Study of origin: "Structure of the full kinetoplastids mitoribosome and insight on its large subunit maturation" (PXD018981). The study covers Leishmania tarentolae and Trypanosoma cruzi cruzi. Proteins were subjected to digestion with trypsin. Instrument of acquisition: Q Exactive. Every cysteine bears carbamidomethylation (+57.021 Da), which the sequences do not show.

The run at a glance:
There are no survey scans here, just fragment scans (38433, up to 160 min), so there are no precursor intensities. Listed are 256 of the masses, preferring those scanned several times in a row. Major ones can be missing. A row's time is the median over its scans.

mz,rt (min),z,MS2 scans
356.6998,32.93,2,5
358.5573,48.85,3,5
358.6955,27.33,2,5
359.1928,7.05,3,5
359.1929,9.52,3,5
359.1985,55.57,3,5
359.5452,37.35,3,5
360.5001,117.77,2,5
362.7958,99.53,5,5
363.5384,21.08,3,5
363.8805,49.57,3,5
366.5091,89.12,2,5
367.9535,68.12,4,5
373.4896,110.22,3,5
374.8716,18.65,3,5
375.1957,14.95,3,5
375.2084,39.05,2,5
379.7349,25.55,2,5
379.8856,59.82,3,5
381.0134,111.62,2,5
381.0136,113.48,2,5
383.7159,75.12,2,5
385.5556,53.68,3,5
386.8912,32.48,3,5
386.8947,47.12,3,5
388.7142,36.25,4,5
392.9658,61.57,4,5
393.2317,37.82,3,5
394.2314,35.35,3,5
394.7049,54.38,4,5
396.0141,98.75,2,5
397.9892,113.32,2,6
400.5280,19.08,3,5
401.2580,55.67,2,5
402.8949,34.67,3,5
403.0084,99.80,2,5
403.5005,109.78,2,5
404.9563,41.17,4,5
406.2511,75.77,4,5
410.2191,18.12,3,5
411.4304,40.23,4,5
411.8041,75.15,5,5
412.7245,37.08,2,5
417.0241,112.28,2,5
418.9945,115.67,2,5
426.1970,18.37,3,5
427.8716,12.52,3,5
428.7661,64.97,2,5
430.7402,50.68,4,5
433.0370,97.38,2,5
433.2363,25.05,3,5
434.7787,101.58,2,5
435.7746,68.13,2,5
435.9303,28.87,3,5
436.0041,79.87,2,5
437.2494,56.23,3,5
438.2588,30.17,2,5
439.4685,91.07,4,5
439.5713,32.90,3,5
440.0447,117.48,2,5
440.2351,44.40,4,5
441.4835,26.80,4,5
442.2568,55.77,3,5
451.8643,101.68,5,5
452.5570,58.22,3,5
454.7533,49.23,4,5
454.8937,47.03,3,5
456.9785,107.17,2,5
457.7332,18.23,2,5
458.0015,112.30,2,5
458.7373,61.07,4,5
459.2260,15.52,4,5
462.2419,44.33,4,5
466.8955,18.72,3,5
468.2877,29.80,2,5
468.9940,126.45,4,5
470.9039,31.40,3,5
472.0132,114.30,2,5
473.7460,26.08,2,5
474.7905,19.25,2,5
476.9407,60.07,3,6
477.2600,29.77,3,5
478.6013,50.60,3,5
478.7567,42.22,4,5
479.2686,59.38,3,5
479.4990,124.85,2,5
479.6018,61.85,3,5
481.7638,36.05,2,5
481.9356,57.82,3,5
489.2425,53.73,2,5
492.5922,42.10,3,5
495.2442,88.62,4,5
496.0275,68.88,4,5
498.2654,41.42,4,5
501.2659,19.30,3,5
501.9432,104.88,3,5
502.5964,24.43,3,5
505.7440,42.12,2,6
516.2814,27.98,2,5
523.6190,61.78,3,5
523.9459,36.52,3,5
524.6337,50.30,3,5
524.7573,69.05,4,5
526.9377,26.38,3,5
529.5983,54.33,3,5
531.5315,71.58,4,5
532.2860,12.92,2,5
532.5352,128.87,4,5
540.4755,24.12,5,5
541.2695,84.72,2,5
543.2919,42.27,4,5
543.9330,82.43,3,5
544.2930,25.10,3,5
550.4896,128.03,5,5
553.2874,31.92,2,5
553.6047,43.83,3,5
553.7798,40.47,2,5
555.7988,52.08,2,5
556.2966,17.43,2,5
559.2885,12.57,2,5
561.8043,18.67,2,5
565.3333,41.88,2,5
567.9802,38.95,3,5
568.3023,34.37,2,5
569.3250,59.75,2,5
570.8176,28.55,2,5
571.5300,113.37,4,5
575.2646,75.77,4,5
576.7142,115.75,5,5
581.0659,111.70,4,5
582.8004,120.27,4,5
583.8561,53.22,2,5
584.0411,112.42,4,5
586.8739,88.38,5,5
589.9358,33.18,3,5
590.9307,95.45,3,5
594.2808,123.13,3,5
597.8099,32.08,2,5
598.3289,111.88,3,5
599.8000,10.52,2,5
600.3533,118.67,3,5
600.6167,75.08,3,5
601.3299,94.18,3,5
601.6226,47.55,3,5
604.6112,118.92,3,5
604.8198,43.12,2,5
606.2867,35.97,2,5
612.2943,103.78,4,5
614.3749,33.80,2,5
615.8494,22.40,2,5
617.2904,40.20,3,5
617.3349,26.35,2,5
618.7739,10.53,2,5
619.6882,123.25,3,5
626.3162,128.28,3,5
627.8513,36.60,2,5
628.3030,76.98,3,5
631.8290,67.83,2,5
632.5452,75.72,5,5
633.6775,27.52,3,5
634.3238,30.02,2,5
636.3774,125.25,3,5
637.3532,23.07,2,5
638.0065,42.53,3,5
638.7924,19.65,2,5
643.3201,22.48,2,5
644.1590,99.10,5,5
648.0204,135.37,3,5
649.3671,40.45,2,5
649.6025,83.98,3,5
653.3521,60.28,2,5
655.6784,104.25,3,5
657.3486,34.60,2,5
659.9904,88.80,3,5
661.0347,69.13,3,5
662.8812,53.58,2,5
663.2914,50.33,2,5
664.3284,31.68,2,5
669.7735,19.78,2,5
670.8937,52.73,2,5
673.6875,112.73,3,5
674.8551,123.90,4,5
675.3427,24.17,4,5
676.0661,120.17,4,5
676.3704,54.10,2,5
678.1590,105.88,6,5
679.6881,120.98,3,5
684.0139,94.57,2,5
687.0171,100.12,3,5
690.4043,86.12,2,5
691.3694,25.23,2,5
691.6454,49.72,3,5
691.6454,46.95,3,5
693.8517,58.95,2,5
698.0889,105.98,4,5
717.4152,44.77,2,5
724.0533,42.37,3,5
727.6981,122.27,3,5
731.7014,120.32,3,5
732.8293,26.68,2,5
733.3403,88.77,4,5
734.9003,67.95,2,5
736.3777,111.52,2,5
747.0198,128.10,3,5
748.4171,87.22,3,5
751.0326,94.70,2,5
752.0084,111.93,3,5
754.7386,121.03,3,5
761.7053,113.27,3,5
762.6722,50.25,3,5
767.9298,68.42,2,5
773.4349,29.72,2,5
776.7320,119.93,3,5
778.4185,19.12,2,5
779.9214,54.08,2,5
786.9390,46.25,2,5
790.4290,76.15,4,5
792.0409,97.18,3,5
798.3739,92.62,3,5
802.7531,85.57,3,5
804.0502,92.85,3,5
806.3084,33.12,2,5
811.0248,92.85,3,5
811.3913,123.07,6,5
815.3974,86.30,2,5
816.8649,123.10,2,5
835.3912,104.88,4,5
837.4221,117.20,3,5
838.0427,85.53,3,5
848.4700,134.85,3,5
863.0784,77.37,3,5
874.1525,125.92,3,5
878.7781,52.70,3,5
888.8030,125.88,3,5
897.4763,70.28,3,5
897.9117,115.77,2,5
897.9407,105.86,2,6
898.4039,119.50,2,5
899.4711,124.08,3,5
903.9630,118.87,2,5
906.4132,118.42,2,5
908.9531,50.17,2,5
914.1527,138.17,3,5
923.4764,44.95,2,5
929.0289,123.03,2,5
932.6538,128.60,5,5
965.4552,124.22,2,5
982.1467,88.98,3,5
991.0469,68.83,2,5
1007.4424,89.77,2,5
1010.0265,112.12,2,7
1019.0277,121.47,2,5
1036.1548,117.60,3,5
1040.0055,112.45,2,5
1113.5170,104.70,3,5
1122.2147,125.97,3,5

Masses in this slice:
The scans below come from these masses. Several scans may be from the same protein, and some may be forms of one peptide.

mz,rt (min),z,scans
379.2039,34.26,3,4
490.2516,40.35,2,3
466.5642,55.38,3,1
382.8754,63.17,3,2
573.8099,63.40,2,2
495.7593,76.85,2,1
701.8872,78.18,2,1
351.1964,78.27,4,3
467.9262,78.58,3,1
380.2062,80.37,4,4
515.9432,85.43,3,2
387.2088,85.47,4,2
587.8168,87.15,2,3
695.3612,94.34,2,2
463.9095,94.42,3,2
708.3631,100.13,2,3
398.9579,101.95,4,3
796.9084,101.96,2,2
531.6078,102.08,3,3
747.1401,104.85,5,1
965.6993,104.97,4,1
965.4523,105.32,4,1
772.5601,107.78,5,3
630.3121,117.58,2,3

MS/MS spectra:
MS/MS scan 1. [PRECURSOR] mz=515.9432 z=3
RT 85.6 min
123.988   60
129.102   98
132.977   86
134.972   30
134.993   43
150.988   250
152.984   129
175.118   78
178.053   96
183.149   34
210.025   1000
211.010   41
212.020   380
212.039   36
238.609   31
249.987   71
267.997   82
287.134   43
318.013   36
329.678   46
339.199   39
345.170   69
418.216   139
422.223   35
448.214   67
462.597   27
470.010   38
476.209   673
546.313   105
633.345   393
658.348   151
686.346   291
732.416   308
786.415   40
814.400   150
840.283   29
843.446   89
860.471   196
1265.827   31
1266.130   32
Best candidate: RMGMPIQVSKGWR (almost certain, 99%)
Source protein: Mitochondrial RNA binding protein 1 (C3747_69g186, A0A2V2WP55, Trypanosoma cruzi)
Peak assignments: y1 175.12; b4++ 238.61; b5++ 287.13; int(PIQ) 339.20; b3 345.17; y3 418.22; y7-NH3++ 422.22; a4 448.21; b4 476.21; y4 546.31; y5 633.35; a6 658.35; b6 686.35; y6 732.42; b7 814.40; y7-NH3 843.45; y7 860.47

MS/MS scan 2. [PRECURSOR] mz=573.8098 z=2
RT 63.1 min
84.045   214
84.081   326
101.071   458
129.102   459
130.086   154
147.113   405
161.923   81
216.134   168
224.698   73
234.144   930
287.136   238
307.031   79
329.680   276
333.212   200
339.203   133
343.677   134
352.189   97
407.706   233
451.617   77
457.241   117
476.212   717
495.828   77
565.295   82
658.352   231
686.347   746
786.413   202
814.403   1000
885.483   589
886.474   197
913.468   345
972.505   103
Compared with scan 1, this peptide measures about 399.20 Da lighter. Shared peaks include scan 1's b4, b5++, b6 and b7. Shifted by that mass: that scan's y4 to 147.11 (y1 here), y5 to 234.14 (y2 here), y6 to 333.21 (y3 here).
Best candidate: RMGMPIQVSK (almost certain, 99%)
Source protein: Mitochondrial RNA binding protein 1 (C3747_69g186, A0A2V2WP55, Trypanosoma cruzi)
Peak assignments: imm(Q-NH3) 84.05; imm(K-NH3) 84.08; imm(Q) 101.07; y1-H2O 129.10; y1-NH3 130.09; y1 147.11; y2-H2O 216.13; y2 234.14; b5++ 287.14; y3 333.21; int(PIQ) 339.20; b6++ 343.68; b7++ 407.71; b8++ 457.24; b4 476.21; p-NH3++ 565.30; a6 658.35; b6 686.35; a7 786.41; b7 814.40; a8 885.48; b8 913.47; y9-H2O 972.51

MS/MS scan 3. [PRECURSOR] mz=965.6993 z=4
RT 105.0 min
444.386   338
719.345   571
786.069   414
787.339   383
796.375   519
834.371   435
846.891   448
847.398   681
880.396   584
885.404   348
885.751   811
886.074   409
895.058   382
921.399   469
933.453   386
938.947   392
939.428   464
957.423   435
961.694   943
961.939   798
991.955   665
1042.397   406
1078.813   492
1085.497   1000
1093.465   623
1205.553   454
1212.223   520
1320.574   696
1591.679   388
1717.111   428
Best candidate: KVDHFHANNQYQHAWPLLSHDDLGNSDQSNNTR picked at isotope +1 (about even, 45%)
Source protein: Mitochondrial RNA binding protein 1 (C3747_69g186, A0A2V2WP55, Trypanosoma cruzi), if the peptide is right
Peak assignments: y6 719.35; y7 834.37; b22+++ 885.40; y8 921.40; b15++ 938.95; y18++ 991.96; y11 1205.55; y12 1320.57

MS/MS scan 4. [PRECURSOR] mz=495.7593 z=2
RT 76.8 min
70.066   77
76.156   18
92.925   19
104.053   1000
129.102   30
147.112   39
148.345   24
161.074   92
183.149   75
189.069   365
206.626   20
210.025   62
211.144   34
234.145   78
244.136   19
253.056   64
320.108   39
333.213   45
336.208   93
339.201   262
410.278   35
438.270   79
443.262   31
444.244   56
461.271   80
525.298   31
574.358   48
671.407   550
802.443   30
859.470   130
Relative to scan 2, this peptide measures about 156.10 Da lighter. Shared peaks include scan 2's y1, y2 and y3. Moved by the same mass: scan 2's b4 to 320.11 (b3 here).
Best candidate: MGMPIQVSK (almost certain, 99%)
Source protein: Mitochondrial RNA binding protein 1 (C3747_69g186, A0A2V2WP55, Trypanosoma cruzi)
Peak assignments: imm(P) 70.07; imm(M) 104.05; y1-H2O 129.10; y1 147.11; a2 161.07; int(PI-CO) 183.15; b2 189.07; int(PI) 211.14; y2 234.15; b3 320.11; y3 333.21; y6++ 336.21; int(PIQ) 339.20; int(PIQV) 438.27; y4-H2O 443.26; y4-NH3 444.24; y4 461.27; y5 574.36; y6 671.41; y7 802.44; y8 859.47

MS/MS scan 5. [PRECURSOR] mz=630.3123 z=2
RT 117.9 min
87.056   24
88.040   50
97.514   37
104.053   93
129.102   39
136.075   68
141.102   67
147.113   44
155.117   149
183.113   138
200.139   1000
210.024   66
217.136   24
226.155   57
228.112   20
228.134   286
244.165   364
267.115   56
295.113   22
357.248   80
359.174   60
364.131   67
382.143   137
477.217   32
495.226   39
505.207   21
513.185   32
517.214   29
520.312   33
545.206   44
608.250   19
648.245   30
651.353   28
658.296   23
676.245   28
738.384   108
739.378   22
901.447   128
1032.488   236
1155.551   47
Best candidate: NIMYSMYLPK (almost certain, 99%)
Source protein: Mitochondrial RNA binding protein 1 (C3747_69g186, A0A2V2WP55, Trypanosoma cruzi)
Peak assignments: a1 87.06; imm(M) 104.05; y1-H2O 129.10; imm(Y) 136.08; y1 147.11; a2 200.14; y2-H2O 226.16; b2 228.13; y2 244.17; int(MY-CO) 267.12; int(MY) 295.11; y3 357.25; b3 359.17; int(MYS-H2O) 364.13; int(MYS) 382.14; int(IMYS) 495.23; b4-NH3 505.21; int(MYSM) 513.19; y4 520.31; int(YSMY) 545.21; y5 651.35; y6 738.38; y7 901.45; y8 1032.49

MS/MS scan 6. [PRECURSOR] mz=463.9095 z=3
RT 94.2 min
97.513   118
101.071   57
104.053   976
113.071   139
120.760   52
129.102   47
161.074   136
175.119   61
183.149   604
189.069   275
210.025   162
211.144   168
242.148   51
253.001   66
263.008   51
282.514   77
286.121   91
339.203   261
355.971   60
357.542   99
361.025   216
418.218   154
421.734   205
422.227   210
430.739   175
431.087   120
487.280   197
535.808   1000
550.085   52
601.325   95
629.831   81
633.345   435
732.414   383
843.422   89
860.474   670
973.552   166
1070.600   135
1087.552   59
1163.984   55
Relative to scan 1, this peptide measures about 156.10 Da lighter. Recurring here: that scan's y1, y3, y5, y6 and y7. Shifted by that mass: scan 1's b3 to 189.07 (b2 here).
Best candidate: MGMPIQVSKGWR (almost certain, 99%)
Source protein: Mitochondrial RNA binding protein 1 (C3747_69g186, A0A2V2WP55, Trypanosoma cruzi)
Peak assignments: imm(Q) 101.07; imm(M) 104.05; a2 161.07; y1 175.12; int(PI-CO) 183.15; b2 189.07; int(PI) 211.14; int(IQ) 242.15; int(GMP) 286.12; int(PIQ) 339.20; y9+++ 357.54; y3 418.22; y7-H2O++ 421.73; y7-NH3++ 422.23; y7++ 430.74; y8++ 487.28; y9++ 535.81; y10++ 601.33; y11++ 629.83; y5 633.35; y6 732.41; y7 860.47; y8 973.55; y9 1070.60

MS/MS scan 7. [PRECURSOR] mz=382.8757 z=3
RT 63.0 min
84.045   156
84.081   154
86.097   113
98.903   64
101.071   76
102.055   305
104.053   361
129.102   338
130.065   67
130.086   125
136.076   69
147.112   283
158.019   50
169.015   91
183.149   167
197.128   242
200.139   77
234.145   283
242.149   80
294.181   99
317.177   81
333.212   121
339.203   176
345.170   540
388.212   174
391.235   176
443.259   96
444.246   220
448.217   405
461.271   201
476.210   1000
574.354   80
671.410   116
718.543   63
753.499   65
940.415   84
Same neutral mass as scan 2, in a different charge state and at about the same time. Shared peaks include that scan's b4, y1, y2 and y3.
Best candidate: RMGMPIQVSK (almost certain, 99%)
Source protein: Mitochondrial RNA binding protein 1 (C3747_69g186, A0A2V2WP55, Trypanosoma cruzi)
Peak assignments: imm(Q-NH3) 84.05; imm(K-NH3) 84.08; imm(L/I) 86.10; imm(Q) 101.07; imm(M) 104.05; y1-H2O 129.10; y1-NH3 130.09; y1 147.11; y2 234.15; int(IQ) 242.15; a3 317.18; y3 333.21; int(PIQ) 339.20; b3 345.17; y4-H2O 443.26; y4-NH3 444.25; a4 448.22; y4 461.27; b4 476.21; y5 574.35; y6 671.41

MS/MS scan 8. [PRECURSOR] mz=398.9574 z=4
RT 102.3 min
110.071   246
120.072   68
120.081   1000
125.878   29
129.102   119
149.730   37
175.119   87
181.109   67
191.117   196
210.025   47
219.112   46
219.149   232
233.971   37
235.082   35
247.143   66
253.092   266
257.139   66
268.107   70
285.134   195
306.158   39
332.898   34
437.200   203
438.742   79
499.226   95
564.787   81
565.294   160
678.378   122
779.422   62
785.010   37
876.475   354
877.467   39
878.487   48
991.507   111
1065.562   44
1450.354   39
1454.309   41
Best candidate: AFVFHDPTLKMMR (almost certain, 99%)
Source protein: Mitochondrial RNA binding protein 1 (C3747_69g186, A0A2V2WP55, Trypanosoma cruzi)
Peak assignments: imm(H) 110.07; imm(F) 120.08; y1 175.12; a2 191.12; b2 219.11; int(FV-CO) 219.15; int(FV) 247.14; int(HD) 253.09; int(FH-CO) 257.14; int(FH) 285.13; y2 306.16; y3 437.20; y7++ 438.74; int(VFHD) 499.23; y9++ 564.79; y4 565.29; y5 678.38; y6 779.42; y7 876.48; y8 991.51

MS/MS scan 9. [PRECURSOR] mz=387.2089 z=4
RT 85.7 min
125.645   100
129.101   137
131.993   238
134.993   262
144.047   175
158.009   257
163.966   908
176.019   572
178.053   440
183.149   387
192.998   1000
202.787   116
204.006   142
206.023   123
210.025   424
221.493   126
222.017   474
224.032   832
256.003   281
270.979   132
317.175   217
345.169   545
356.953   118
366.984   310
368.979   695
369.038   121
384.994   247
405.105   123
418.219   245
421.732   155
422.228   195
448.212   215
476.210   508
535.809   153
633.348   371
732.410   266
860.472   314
Same neutral mass as scan 1, in a different charge state and at about the same time. Recurring here: that scan's b3, b4, y3, y5, y6 and y7.
Best candidate: RMGMPIQVSKGWR (almost certain, 99%)
Source protein: Mitochondrial RNA binding protein 1 (C3747_69g186, A0A2V2WP55, Trypanosoma cruzi)
Peak assignments: y5++ 317.18; b3 345.17; y3 418.22; y7-H2O++ 421.73; y7-NH3++ 422.23; a4 448.21; b4 476.21; y9++ 535.81; y5 633.35; y6 732.41; y7 860.47

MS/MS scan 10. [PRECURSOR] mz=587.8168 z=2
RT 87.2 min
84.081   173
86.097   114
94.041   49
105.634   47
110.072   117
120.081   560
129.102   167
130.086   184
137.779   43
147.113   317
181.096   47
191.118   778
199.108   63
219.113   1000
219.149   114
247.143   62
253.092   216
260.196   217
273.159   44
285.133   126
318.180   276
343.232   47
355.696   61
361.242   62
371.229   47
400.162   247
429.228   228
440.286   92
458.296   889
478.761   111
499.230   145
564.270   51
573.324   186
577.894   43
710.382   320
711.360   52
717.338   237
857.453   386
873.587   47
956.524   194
Relative to scan 8, the neutral mass is about 418.18 Da lighter. The peaks in common include scan 8's b2. Moved by the same mass: that scan's y4 to 147.11 (y1 here), y5 to 260.20 (y2 here), y6 to 361.24 (y3 here), y7 to 458.30 (y4 here), y8 to 573.32 (y5 here).
Best candidate: AFVFHDPTLK (almost certain, 99%)
Source protein: Mitochondrial RNA binding protein 1 (C3747_69g186, A0A2V2WP55, Trypanosoma cruzi)
Peak assignments: imm(K-NH3) 84.08; imm(L/I) 86.10; imm(H) 110.07; imm(F) 120.08; y1-H2O 129.10; y1-NH3 130.09; y1 147.11; int(PT-H2O) 181.10; a2 191.12; int(PT) 199.11; b2 219.11; int(FV-CO) 219.15; int(FV) 247.14; int(HD) 253.09; y2 260.20; int(FH) 285.13; b3 318.18; y3-H2O 343.23; y6++ 355.70; y3 361.24; int(FHD) 400.16; y7++ 429.23; y4-H2O 440.29; y4 458.30; y8++ 478.76; int(VFHD) 499.23; y5 573.32; y6 710.38; b6 717.34; y7 857.45; y8 956.52

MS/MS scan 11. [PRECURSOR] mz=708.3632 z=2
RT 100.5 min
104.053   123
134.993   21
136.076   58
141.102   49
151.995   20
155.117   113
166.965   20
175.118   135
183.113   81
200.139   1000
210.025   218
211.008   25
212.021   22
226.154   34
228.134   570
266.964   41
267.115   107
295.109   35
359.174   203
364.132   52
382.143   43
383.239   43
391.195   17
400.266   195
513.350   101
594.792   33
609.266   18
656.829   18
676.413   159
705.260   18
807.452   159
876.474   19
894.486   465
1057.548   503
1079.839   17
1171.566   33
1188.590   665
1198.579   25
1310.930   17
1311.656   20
Relative to scan 5, the neutral mass is about 156.10 Da heavier. Shared peaks include scan 5's b2 and b3. Moved by the same mass: scan 5's y2 to 400.27 (y3 here), y3 to 513.35 (y4 here), y4 to 676.41 (y5 here), y5 to 807.45 (y6 here), y6 to 894.49 (y7 here).
Best candidate: NIMYSMYLPKR (almost certain, 99%)
Source protein: Mitochondrial RNA binding protein 1 (C3747_69g186, A0A2V2WP55, Trypanosoma cruzi)
Peak assignments: imm(M) 104.05; imm(Y) 136.08; y1 175.12; a2 200.14; int(PK) 226.15; b2 228.13; int(MY-CO) 267.12; int(MY) 295.11; b3 359.17; int(MYS-H2O) 364.13; int(MYS) 382.14; y3-NH3 383.24; y3 400.27; y4 513.35; y9++ 594.79; b5 609.27; y5 676.41; y6 807.45; y7-H2O 876.47; y7 894.49; y8 1057.55; y9-NH3 1171.57; y9 1188.59

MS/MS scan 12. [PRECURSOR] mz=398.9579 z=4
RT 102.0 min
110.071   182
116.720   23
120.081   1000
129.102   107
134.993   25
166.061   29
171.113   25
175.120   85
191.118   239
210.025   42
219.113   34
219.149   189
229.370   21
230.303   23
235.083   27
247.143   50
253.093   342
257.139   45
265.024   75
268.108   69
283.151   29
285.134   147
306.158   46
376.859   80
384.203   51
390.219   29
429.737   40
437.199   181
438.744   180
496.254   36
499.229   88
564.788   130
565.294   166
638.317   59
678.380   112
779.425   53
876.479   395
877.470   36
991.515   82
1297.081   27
Same precursor as scan 8 and at about the same time. The peaks in common include that scan's y3, y4, y5, y6, y7, y7++, y8 and y9++.
Best candidate: AFVFHDPTLKMMR (almost certain, 99%)
Source protein: Mitochondrial RNA binding protein 1 (C3747_69g186, A0A2V2WP55, Trypanosoma cruzi)
Peak assignments: imm(H) 110.07; imm(F) 120.08; y1 175.12; a2 191.12; b2 219.11; int(FV-CO) 219.15; int(FV) 247.14; int(HD) 253.09; int(FH-CO) 257.14; y4++ 283.15; int(FH) 285.13; y2 306.16; y9+++ 376.86; int(VFH) 384.20; y6++ 390.22; y7-H2O++ 429.74; y3 437.20; y7++ 438.74; y8++ 496.25; int(VFHD) 499.23; y9++ 564.79; y4 565.29; y10++ 638.32; y5 678.38; y6 779.43; y7 876.48; y8 991.52

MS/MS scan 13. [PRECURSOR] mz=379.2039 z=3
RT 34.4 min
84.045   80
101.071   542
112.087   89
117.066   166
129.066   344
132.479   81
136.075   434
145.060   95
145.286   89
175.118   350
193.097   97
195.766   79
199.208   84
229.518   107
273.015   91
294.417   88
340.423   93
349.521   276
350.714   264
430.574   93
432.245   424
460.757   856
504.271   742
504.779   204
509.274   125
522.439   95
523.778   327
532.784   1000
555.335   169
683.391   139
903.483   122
Best candidate: AGSGYQQLRR (almost certain, 99%)
Source protein: Mitochondrial RNA binding protein 1 (C3747_69g186, A0A2V2WP55, Trypanosoma cruzi)
Peak assignments: imm(Q-NH3) 84.05; a2 101.07; imm(R-NH3) 112.09; int(GS-CO) 117.07; b2 129.07; imm(Y) 136.08; int(GS) 145.06; y1 175.12; y5++ 350.71; y6++ 432.25; y7++ 460.76; y8++ 504.27; y9-H2O++ 523.78; y9++ 532.78; y4-NH3 555.34; y5-NH3 683.39; y7-NH3 903.48

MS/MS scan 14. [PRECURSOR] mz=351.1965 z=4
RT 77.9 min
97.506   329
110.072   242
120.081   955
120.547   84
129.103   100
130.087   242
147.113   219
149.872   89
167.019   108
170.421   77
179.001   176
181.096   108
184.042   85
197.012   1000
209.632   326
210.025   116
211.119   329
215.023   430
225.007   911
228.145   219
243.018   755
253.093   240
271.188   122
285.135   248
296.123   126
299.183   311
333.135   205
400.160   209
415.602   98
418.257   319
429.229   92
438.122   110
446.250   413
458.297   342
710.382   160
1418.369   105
Compared with scan 10, the neutral mass is about 227.14 Da heavier. Recurring here: that scan's y1, y4, y6 and y7++. Shifted by that mass: scan 10's b2 to 446.25 (b4 here).
Best candidate: ARAFVFHDPTLK (almost certain, 99%)
Source protein: Mitochondrial RNA binding protein 1 (C3747_69g186, A0A2V2WP55, Trypanosoma cruzi)
Peak assignments: imm(H) 110.07; imm(F) 120.08; y1-H2O 129.10; y1-NH3 130.09; y1 147.11; b2-NH3 211.12; b2 228.15; a3 271.19; b3 299.18; int(FHD) 400.16; a4 418.26; y7++ 429.23; b4 446.25; y4 458.30; y6 710.38

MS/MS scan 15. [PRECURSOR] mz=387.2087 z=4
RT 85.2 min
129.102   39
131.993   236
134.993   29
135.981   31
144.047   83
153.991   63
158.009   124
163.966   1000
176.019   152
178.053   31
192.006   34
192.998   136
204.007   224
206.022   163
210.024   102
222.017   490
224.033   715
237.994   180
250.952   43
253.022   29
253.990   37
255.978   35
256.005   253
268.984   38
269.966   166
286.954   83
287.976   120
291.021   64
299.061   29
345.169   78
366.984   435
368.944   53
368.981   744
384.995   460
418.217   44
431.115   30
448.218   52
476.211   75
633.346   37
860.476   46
Same precursor as scan 9 and at about the same time. Recurring here: scan 9's b3, b4, y3, y5 and y7.
Best candidate: RMGMPIQVSKGWR (highly likely, 90%)
Source protein: Mitochondrial RNA binding protein 1 (C3747_69g186, A0A2V2WP55, Trypanosoma cruzi)
Peak assignments: b3 345.17; y3 418.22; a4 448.22; b4 476.21; y5 633.35; y7 860.48

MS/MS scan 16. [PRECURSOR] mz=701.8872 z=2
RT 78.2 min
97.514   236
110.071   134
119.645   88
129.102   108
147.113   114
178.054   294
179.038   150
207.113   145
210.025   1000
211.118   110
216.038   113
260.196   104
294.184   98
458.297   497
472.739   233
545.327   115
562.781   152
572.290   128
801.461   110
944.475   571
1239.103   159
Best candidate: ARAFVFHDPTLK picked at isotope +1 (highly likely, 90%)
Source protein: Mitochondrial RNA binding protein 1 (C3747_69g186, A0A2V2WP55, Trypanosoma cruzi)
Peak assignments: imm(H) 110.07; y1-H2O 129.10; y1 147.11; b2-NH3 211.12; y2 260.20; y4 458.30; b8++ 472.74; b10-H2O++ 562.78; b8 944.48

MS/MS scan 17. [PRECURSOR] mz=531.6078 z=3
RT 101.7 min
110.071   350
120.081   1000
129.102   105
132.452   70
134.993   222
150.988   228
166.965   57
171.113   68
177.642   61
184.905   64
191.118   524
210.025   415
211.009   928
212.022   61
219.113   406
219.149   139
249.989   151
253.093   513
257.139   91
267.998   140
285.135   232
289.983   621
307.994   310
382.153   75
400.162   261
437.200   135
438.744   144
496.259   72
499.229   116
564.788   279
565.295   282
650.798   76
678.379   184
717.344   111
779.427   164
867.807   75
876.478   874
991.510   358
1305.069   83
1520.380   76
Same neutral mass as scan 12, at another charge and at about the same time. The peaks in common include scan 12's y4, y5, y6, y7, y7++, y8, y8++ and y9++.
Best candidate: AFVFHDPTLKMMR (almost certain, 99%)
Source protein: Mitochondrial RNA binding protein 1 (C3747_69g186, A0A2V2WP55, Trypanosoma cruzi)
Peak assignments: imm(H) 110.07; imm(F) 120.08; a2 191.12; b2 219.11; int(HD) 253.09; int(FH-CO) 257.14; int(FH) 285.14; int(FHD) 400.16; y3 437.20; y7++ 438.74; y8++ 496.26; int(VFHD) 499.23; y9++ 564.79; y4 565.30; y5 678.38; b6 717.34; y6 779.43; y7 876.48; y8 991.51

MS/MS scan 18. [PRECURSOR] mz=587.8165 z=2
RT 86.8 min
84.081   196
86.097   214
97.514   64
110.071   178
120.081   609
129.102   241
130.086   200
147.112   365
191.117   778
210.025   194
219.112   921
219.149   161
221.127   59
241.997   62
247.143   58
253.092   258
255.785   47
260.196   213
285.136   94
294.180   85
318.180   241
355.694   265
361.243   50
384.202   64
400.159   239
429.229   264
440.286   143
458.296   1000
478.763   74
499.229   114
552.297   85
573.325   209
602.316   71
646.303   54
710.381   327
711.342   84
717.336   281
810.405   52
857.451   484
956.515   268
The same precursor as scan 10 and at about the same time. Recurring here: that scan's y4, y5, y6, y6++, y7, y7++, y8 and y8++.
Best candidate: AFVFHDPTLK (almost certain, 99%)
Source protein: Mitochondrial RNA binding protein 1 (C3747_69g186, A0A2V2WP55, Trypanosoma cruzi)
Peak assignments: imm(K-NH3) 84.08; imm(L/I) 86.10; imm(H) 110.07; imm(F) 120.08; y1-H2O 129.10; y1-NH3 130.09; y1 147.11; a2 191.12; b2 219.11; int(FV-CO) 219.15; int(FV) 247.14; int(HD) 253.09; y2 260.20; int(FH) 285.14; b3 318.18; y6++ 355.69; y3 361.24; int(VFH) 384.20; int(FHD) 400.16; y7++ 429.23; y4-H2O 440.29; y4 458.30; y8++ 478.76; int(VFHD) 499.23; y9++ 552.30; y5 573.33; y6 710.38; b6 717.34; y7 857.45; y8 956.52

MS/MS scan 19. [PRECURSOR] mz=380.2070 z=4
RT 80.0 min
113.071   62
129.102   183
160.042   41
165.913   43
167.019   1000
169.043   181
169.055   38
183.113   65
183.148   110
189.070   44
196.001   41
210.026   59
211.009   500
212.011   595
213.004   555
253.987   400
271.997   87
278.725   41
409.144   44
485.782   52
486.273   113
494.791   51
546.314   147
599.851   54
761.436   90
Relative to scan 6, the neutral mass is about 128.09 Da heavier. Shared peaks include that scan's b2. Shifted by that mass, divided by the ion's charge: that scan's y3 to 546.31 (y4 here), y5 to 761.44 (y6 here), y7++ to 494.79 (y8++ here), y9++ to 599.85 (y10++ here).
Best candidate: MGMPIQVSKGWRK (highly likely, 90%)
Source protein: Mitochondrial RNA binding protein 1 (C3747_69g186, A0A2V2WP55, Trypanosoma cruzi)
Peak assignments: y1-H2O 129.10; b2 189.07; y8-H2O++ 485.78; y8-NH3++ 486.27; y8++ 494.79; y4 546.31; y10++ 599.85; y6 761.44

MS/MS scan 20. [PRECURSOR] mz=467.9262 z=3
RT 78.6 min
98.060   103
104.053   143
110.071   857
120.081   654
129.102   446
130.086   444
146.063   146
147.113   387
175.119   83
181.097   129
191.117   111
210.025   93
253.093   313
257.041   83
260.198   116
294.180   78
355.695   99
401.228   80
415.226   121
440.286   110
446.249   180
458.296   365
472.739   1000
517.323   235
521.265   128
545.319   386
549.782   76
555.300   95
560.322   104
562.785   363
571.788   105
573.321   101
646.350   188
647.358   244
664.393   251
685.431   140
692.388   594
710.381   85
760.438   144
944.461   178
The same neutral mass as scan 14, in a different charge state. Shared peaks include scan 14's b4, y1, y4 and y6.
Best candidate: ARAFVFHDPTLK (almost certain, 99%)
Source protein: Mitochondrial RNA binding protein 1 (C3747_69g186, A0A2V2WP55, Trypanosoma cruzi)
Peak assignments: imm(H) 110.07; imm(F) 120.08; y1-H2O 129.10; y1-NH3 130.09; y1 147.11; int(HD) 253.09; y2 260.20; y6++ 355.70; b7++ 415.23; y4-H2O 440.29; b4 446.25; y4 458.30; b8++ 472.74; a5 517.32; b9++ 521.27; b5 545.32; b10-H2O++ 562.79; b10++ 571.79; y5 573.32; a6 664.39; b6 692.39; y6 710.38; b8 944.46

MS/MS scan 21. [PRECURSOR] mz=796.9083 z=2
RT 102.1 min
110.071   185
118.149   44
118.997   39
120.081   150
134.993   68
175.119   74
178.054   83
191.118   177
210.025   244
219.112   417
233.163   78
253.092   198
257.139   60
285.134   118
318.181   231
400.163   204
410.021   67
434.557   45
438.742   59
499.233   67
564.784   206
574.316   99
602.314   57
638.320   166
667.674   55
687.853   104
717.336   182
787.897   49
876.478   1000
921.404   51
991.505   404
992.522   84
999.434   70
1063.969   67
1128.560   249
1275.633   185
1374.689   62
Same neutral mass as scan 12, at another charge and at about the same time. The peaks in common include scan 12's b2, y1, y7, y7++, y8, y9++ and y10++.
Best candidate: AFVFHDPTLKMMR (almost certain, 99%)
Source protein: Mitochondrial RNA binding protein 1 (C3747_69g186, A0A2V2WP55, Trypanosoma cruzi)
Peak assignments: imm(H) 110.07; imm(F) 120.08; y1 175.12; a2 191.12; b2 219.11; int(HD) 253.09; int(FH-CO) 257.14; int(FH) 285.13; b3 318.18; int(FHD) 400.16; y7++ 438.74; int(VFHD) 499.23; y9++ 564.78; a5 574.32; b5 602.31; y10++ 638.32; y11++ 687.85; b6 717.34; p-H2O++ 787.90; y7 876.48; y8 991.51; y9 1128.56; y10 1275.63; y11 1374.69

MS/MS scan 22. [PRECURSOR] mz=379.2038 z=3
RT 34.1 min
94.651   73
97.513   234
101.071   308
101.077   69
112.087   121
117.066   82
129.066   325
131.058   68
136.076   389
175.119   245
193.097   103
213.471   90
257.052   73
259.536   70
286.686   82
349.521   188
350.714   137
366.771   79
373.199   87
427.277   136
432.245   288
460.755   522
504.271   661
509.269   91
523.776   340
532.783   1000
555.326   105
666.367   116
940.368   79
Same precursor as scan 13 and at about the same time. The peaks in common include that scan's b2, y1, y5++, y6++, y7++, y8++ and y9++.
Best candidate: AGSGYQQLRR (almost certain, 99%)
Source protein: Mitochondrial RNA binding protein 1 (C3747_69g186, A0A2V2WP55, Trypanosoma cruzi)
Peak assignments: a2 101.07; imm(R-NH3) 112.09; b2 129.07; imm(Y) 136.08; y1 175.12; y4++ 286.69; y5++ 350.71; p-H2O+++ 373.20; y3-NH3 427.28; y6++ 432.25; y7++ 460.76; y8++ 504.27; y9-H2O++ 523.78; y9++ 532.78

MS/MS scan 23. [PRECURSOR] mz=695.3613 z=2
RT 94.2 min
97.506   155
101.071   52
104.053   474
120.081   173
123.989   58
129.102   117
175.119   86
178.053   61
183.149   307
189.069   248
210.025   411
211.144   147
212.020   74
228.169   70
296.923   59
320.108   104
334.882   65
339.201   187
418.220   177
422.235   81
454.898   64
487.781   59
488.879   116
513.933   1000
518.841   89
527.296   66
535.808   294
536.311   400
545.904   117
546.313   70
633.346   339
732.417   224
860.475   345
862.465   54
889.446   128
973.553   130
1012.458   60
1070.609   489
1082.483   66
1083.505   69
The same neutral mass as scan 6, in a different charge state and at about the same time. Shared peaks include scan 6's y1, y3, y5, y6, y7, y8, y9 and y9++.
Best candidate: MGMPIQVSKGWR (almost certain, 99%)
Source protein: Mitochondrial RNA binding protein 1 (C3747_69g186, A0A2V2WP55, Trypanosoma cruzi)
Peak assignments: imm(Q) 101.07; imm(M) 104.05; y1 175.12; int(PI-CO) 183.15; b2 189.07; int(PI) 211.14; b3 320.11; int(PIQ) 339.20; y3 418.22; y9-NH3++ 527.30; y9++ 535.81; y4 546.31; y5 633.35; y6 732.42; y7 860.48; y8 973.55; y9 1070.61

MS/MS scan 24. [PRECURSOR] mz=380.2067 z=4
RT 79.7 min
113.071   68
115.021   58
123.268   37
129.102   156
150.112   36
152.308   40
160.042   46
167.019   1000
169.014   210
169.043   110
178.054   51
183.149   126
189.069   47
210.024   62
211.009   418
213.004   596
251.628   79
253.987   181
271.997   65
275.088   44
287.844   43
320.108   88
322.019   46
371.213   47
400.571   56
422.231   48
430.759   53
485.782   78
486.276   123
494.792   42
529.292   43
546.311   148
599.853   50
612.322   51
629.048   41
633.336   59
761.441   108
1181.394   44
The same precursor as scan 19 and at about the same time. Shared peaks include scan 19's b2, y4, y6, y8++ and y10++.
Best candidate: MGMPIQVSKGWRK (almost certain, 99%)
Source protein: Mitochondrial RNA binding protein 1 (C3747_69g186, A0A2V2WP55, Trypanosoma cruzi)
Peak assignments: y1-H2O 129.10; b2 189.07; b3 320.11; y7++ 430.76; y8-H2O++ 485.78; y8-NH3++ 486.28; y8++ 494.79; y4-NH3 529.29; y4 546.31; y10++ 599.85; y6 761.44

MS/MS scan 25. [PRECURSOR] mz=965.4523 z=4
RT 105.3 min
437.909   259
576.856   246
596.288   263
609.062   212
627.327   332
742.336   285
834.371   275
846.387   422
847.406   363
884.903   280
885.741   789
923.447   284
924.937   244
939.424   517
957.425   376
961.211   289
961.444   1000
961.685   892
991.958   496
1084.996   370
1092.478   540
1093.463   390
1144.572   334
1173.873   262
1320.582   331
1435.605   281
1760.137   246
Best candidate: KVDHFHANNQYQHAWPLLSHDDLGNSDQSNNTR (highly likely, 90%)
Source protein: Mitochondrial RNA binding protein 1 (C3747_69g186, A0A2V2WP55, Trypanosoma cruzi)
Peak assignments: b10++ 596.29; b5 627.33; y7 834.37; y18++ 991.96; y19++ 1085.00; y10 1092.48; y12 1320.58; y13 1435.61

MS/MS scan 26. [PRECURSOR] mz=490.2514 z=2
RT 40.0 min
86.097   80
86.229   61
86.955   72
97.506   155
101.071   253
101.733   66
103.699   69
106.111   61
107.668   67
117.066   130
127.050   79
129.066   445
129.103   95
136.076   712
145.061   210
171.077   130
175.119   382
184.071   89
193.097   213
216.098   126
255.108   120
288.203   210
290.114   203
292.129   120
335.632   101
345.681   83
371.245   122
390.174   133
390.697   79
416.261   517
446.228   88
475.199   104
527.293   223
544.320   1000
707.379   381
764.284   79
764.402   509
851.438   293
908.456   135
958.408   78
Best candidate: AGSGYQQLR (almost certain, 99%)
Source protein: Mitochondrial RNA binding protein 1 (C3747_69g186, A0A2V2WP55, Trypanosoma cruzi)
Peak assignments: imm(L/I) 86.10; a2 101.07; int(GS-CO) 117.07; int(GS-H2O) 127.05; b2 129.07; imm(Y) 136.08; int(GS) 145.06; y1 175.12; b3 216.10; b4-H2O 255.11; y2 288.20; int(YQ) 292.13; y5-NH3++ 345.68; y3 416.26; y4-NH3 527.29; y4 544.32; y5 707.38; y6 764.40; y7 851.44; y8 908.46

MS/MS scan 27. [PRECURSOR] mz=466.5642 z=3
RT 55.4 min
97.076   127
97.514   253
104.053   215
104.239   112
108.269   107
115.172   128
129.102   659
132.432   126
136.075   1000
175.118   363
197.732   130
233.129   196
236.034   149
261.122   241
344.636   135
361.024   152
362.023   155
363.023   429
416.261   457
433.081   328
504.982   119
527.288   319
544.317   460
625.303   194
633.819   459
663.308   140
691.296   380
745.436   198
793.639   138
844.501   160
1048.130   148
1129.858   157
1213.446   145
Relative to scan 26, the neutral mass is about 418.18 Da heavier. Shared peaks include that scan's y1, y3 and y4.
Best candidate: MMRAGSGYQQLR (highly likely, 90%)
Source protein: Mitochondrial RNA binding protein 1 (C3747_69g186, A0A2V2WP55, Trypanosoma cruzi)
Peak assignments: imm(M) 104.05; imm(Y) 136.08; y1 175.12; y3 416.26; y4-NH3 527.29; y4 544.32; y11-NH3++ 625.30; y11++ 633.82; a7 663.31; b7 691.30

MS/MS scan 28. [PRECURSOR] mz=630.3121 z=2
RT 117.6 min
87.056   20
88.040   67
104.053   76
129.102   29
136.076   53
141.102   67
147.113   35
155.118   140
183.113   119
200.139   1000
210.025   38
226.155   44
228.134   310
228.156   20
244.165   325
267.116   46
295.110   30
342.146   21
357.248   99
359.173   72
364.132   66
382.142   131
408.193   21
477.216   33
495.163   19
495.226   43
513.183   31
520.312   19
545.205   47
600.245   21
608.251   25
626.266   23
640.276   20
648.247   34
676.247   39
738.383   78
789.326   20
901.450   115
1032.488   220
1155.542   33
The same precursor as scan 5 and at about the same time. The peaks in common include that scan's b3, y1, y2, y3, y4, y6, y7 and y8.
Best candidate: NIMYSMYLPK (almost certain, 99%)
Source protein: Mitochondrial RNA binding protein 1 (C3747_69g186, A0A2V2WP55, Trypanosoma cruzi)
Peak assignments: a1 87.06; imm(M) 104.05; y1-H2O 129.10; imm(Y) 136.08; y1 147.11; a2 200.14; y2-H2O 226.16; b2 228.13; y2 244.17; int(MY-CO) 267.12; int(MY) 295.11; b3-NH3 342.15; y3 357.25; b3 359.17; int(MYS-H2O) 364.13; int(MYS) 382.14; int(IMY) 408.19; int(IMYS) 495.23; int(MYSM) 513.18; y4 520.31; int(YSMY) 545.21; y6 738.38; y7 901.45; y8 1032.49

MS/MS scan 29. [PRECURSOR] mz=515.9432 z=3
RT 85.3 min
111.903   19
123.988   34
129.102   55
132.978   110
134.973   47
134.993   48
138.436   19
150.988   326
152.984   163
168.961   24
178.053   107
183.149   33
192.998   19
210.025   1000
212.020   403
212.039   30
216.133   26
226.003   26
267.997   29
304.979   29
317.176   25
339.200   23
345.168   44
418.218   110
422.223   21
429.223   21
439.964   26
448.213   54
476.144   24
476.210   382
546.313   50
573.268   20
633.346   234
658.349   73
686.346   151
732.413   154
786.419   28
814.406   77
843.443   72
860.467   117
The same precursor as scan 1 and at about the same time. The peaks in common include scan 1's b4, b6, b7, y3, y4, y5, y6 and y7.
Best candidate: RMGMPIQVSKGWR (almost certain, 99%)
Source protein: Mitochondrial RNA binding protein 1 (C3747_69g186, A0A2V2WP55, Trypanosoma cruzi)
Peak assignments: y5++ 317.18; int(PIQ) 339.20; b3 345.17; y3 418.22; y7-NH3++ 422.22; a4 448.21; b4 476.21; y4 546.31; b5 573.27; y5 633.35; a6 658.35; b6 686.35; y6 732.41; b7 814.41; y7-NH3 843.44; y7 860.47

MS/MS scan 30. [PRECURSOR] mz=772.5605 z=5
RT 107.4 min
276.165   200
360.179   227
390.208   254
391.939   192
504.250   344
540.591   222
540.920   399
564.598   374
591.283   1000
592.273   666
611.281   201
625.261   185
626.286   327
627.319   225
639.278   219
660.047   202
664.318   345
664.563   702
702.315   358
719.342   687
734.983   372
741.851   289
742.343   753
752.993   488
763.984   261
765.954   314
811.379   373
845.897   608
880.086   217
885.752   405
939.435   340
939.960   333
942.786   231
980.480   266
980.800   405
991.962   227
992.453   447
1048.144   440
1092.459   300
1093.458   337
Same neutral mass as scan 25, at another charge, but 2 min later. Recurring here: scan 25's b5, y10 and y18++.
Best candidate: KVDHFHANNQYQHAWPLLSHDDLGNSDQSNNTR (highly likely, 90%)
Source protein: Mitochondrial RNA binding protein 1 (C3747_69g186, A0A2V2WP55, Trypanosoma cruzi)
Peak assignments: y2 276.17; y6++ 360.18; y3 390.21; y4 504.25; b13+++ 540.59; b13+++ M+1 540.92; y5 591.28; b15+++ 626.29; b5 627.32; y6-NH3 702.32; y6 719.34; b12++ 741.85; b14++ 845.90; y18++ 991.96; y10 1092.46; y10 M+1 1093.46

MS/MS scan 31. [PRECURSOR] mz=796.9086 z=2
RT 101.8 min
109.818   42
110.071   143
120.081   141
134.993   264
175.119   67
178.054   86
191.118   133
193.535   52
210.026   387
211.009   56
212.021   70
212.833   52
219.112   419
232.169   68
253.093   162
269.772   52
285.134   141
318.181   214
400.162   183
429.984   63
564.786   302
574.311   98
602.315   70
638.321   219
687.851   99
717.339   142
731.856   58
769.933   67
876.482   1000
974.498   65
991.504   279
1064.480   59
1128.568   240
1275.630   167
Same neutral mass as scan 12, at another charge and at about the same time. Shared peaks include that scan's b2, y1, y7, y8, y9++ and y10++.
Best candidate: AFVFHDPTLKMMR (almost certain, 99%)
Source protein: Mitochondrial RNA binding protein 1 (C3747_69g186, A0A2V2WP55, Trypanosoma cruzi)
Peak assignments: imm(H) 110.07; imm(F) 120.08; y1 175.12; a2 191.12; b2 219.11; int(HD) 253.09; int(FH) 285.13; b3 318.18; int(FHD) 400.16; y9++ 564.79; a5 574.31; b5 602.32; y10++ 638.32; y11++ 687.85; b6 717.34; y7 876.48; y8 991.50; y9 1128.57; y10 1275.63

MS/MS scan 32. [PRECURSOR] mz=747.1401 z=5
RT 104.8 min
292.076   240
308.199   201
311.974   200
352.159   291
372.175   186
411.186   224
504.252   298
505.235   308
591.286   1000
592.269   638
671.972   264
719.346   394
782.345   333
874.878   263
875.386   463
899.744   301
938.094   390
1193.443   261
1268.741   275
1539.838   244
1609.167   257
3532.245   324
Best candidate: VDHFHANN(deam)QYQHAWPLLSHDDLGNSDQSNNTR (about even, 40%); alternatively VDHFHAN(deam)NQYQHAWPLLSHDDLGNSDQSNNTR (less likely, 25%); alternatively VDHFHANNQYQ(deam)HAWPLLSHDDLGNSDQSNNTR (less likely, 5%); alternatively VDHFHANNQ(deam)YQHAWPLLSHDDLGNSDQSNNTR (less likely, 5%)
Localization is not certain.
Source protein: Mitochondrial RNA binding protein 1 (C3747_69g186, A0A2V2WP55, Trypanosoma cruzi), if the peptide is right
Peak assignments, taking the likeliest candidate: b3 352.16; b7++ 411.19; y4 504.25; y5 591.29; y6 719.35; b13++ 782.35; b14++ 875.39; b23+++ 899.74

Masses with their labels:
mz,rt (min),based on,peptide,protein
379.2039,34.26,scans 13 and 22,AGSGYQQLRR,Mitochondrial RNA binding protein 1 (A0A2V2WP55)
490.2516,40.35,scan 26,AGSGYQQLR,Mitochondrial RNA binding protein 1 (A0A2V2WP55)
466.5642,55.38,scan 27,MMRAGSGYQQLR,Mitochondrial RNA binding protein 1 (A0A2V2WP55)
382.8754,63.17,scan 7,RMGMPIQVSK,Mitochondrial RNA binding protein 1 (A0A2V2WP55)
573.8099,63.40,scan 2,RMGMPIQVSK,Mitochondrial RNA binding protein 1 (A0A2V2WP55)
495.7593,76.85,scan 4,MGMPIQVSK,Mitochondrial RNA binding protein 1 (A0A2V2WP55)
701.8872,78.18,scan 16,ARAFVFHDPTLK picked at isotope +1,Mitochondrial RNA binding protein 1 (A0A2V2WP55)
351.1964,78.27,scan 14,ARAFVFHDPTLK,Mitochondrial RNA binding protein 1 (A0A2V2WP55)
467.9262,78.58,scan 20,ARAFVFHDPTLK,Mitochondrial RNA binding protein 1 (A0A2V2WP55)
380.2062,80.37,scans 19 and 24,MGMPIQVSKGWRK,Mitochondrial RNA binding protein 1 (A0A2V2WP55)
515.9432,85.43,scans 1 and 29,RMGMPIQVSKGWR,Mitochondrial RNA binding protein 1 (A0A2V2WP55)
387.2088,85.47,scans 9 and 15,RMGMPIQVSKGWR,Mitochondrial RNA binding protein 1 (A0A2V2WP55)
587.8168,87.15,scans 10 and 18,AFVFHDPTLK,Mitochondrial RNA binding protein 1 (A0A2V2WP55)
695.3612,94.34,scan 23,MGMPIQVSKGWR,Mitochondrial RNA binding protein 1 (A0A2V2WP55)
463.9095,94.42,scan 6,MGMPIQVSKGWR,Mitochondrial RNA binding protein 1 (A0A2V2WP55)
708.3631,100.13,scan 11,NIMYSMYLPKR,Mitochondrial RNA binding protein 1 (A0A2V2WP55)
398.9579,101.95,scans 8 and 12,AFVFHDPTLKMMR,Mitochondrial RNA binding protein 1 (A0A2V2WP55)
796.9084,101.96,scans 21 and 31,AFVFHDPTLKMMR,Mitochondrial RNA binding protein 1 (A0A2V2WP55)
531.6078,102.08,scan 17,AFVFHDPTLKMMR,Mitochondrial RNA binding protein 1 (A0A2V2WP55)
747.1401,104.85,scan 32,VDHFHANN(deam)QYQHAWPLLSHDDLGNSDQSNNTR (only a guess),"Mitochondrial RNA binding protein 1 (A0A2V2WP55), if the peptide is right"
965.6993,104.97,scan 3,KVDHFHANNQYQHAWPLLSHDDLGNSDQSNNTR picked at isotope +1 (only a guess),"Mitochondrial RNA binding protein 1 (A0A2V2WP55), if the peptide is right"
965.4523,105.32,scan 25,KVDHFHANNQYQHAWPLLSHDDLGNSDQSNNTR,Mitochondrial RNA binding protein 1 (A0A2V2WP55)
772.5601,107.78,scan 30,KVDHFHANNQYQHAWPLLSHDDLGNSDQSNNTR,Mitochondrial RNA binding protein 1 (A0A2V2WP55)
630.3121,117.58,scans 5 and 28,NIMYSMYLPK,Mitochondrial RNA binding protein 1 (A0A2V2WP55)

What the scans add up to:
- Scans 1, 2, 4, 5, 6, 7, 8, 9, 10, 11, 12, 13, 14, 15, 16, 17, 18, 19, 20, 21, 22, 23, 24, 25, 26, 27, 28, 29, 30 and 31: 14 peptides of Mitochondrial RNA binding protein 1 (C3747_69g186, A0A2V2WP55, Trypanosoma cruzi). These scans cover residues 15-95 of its 810 residues. Scans 3 and 32 may belong here too.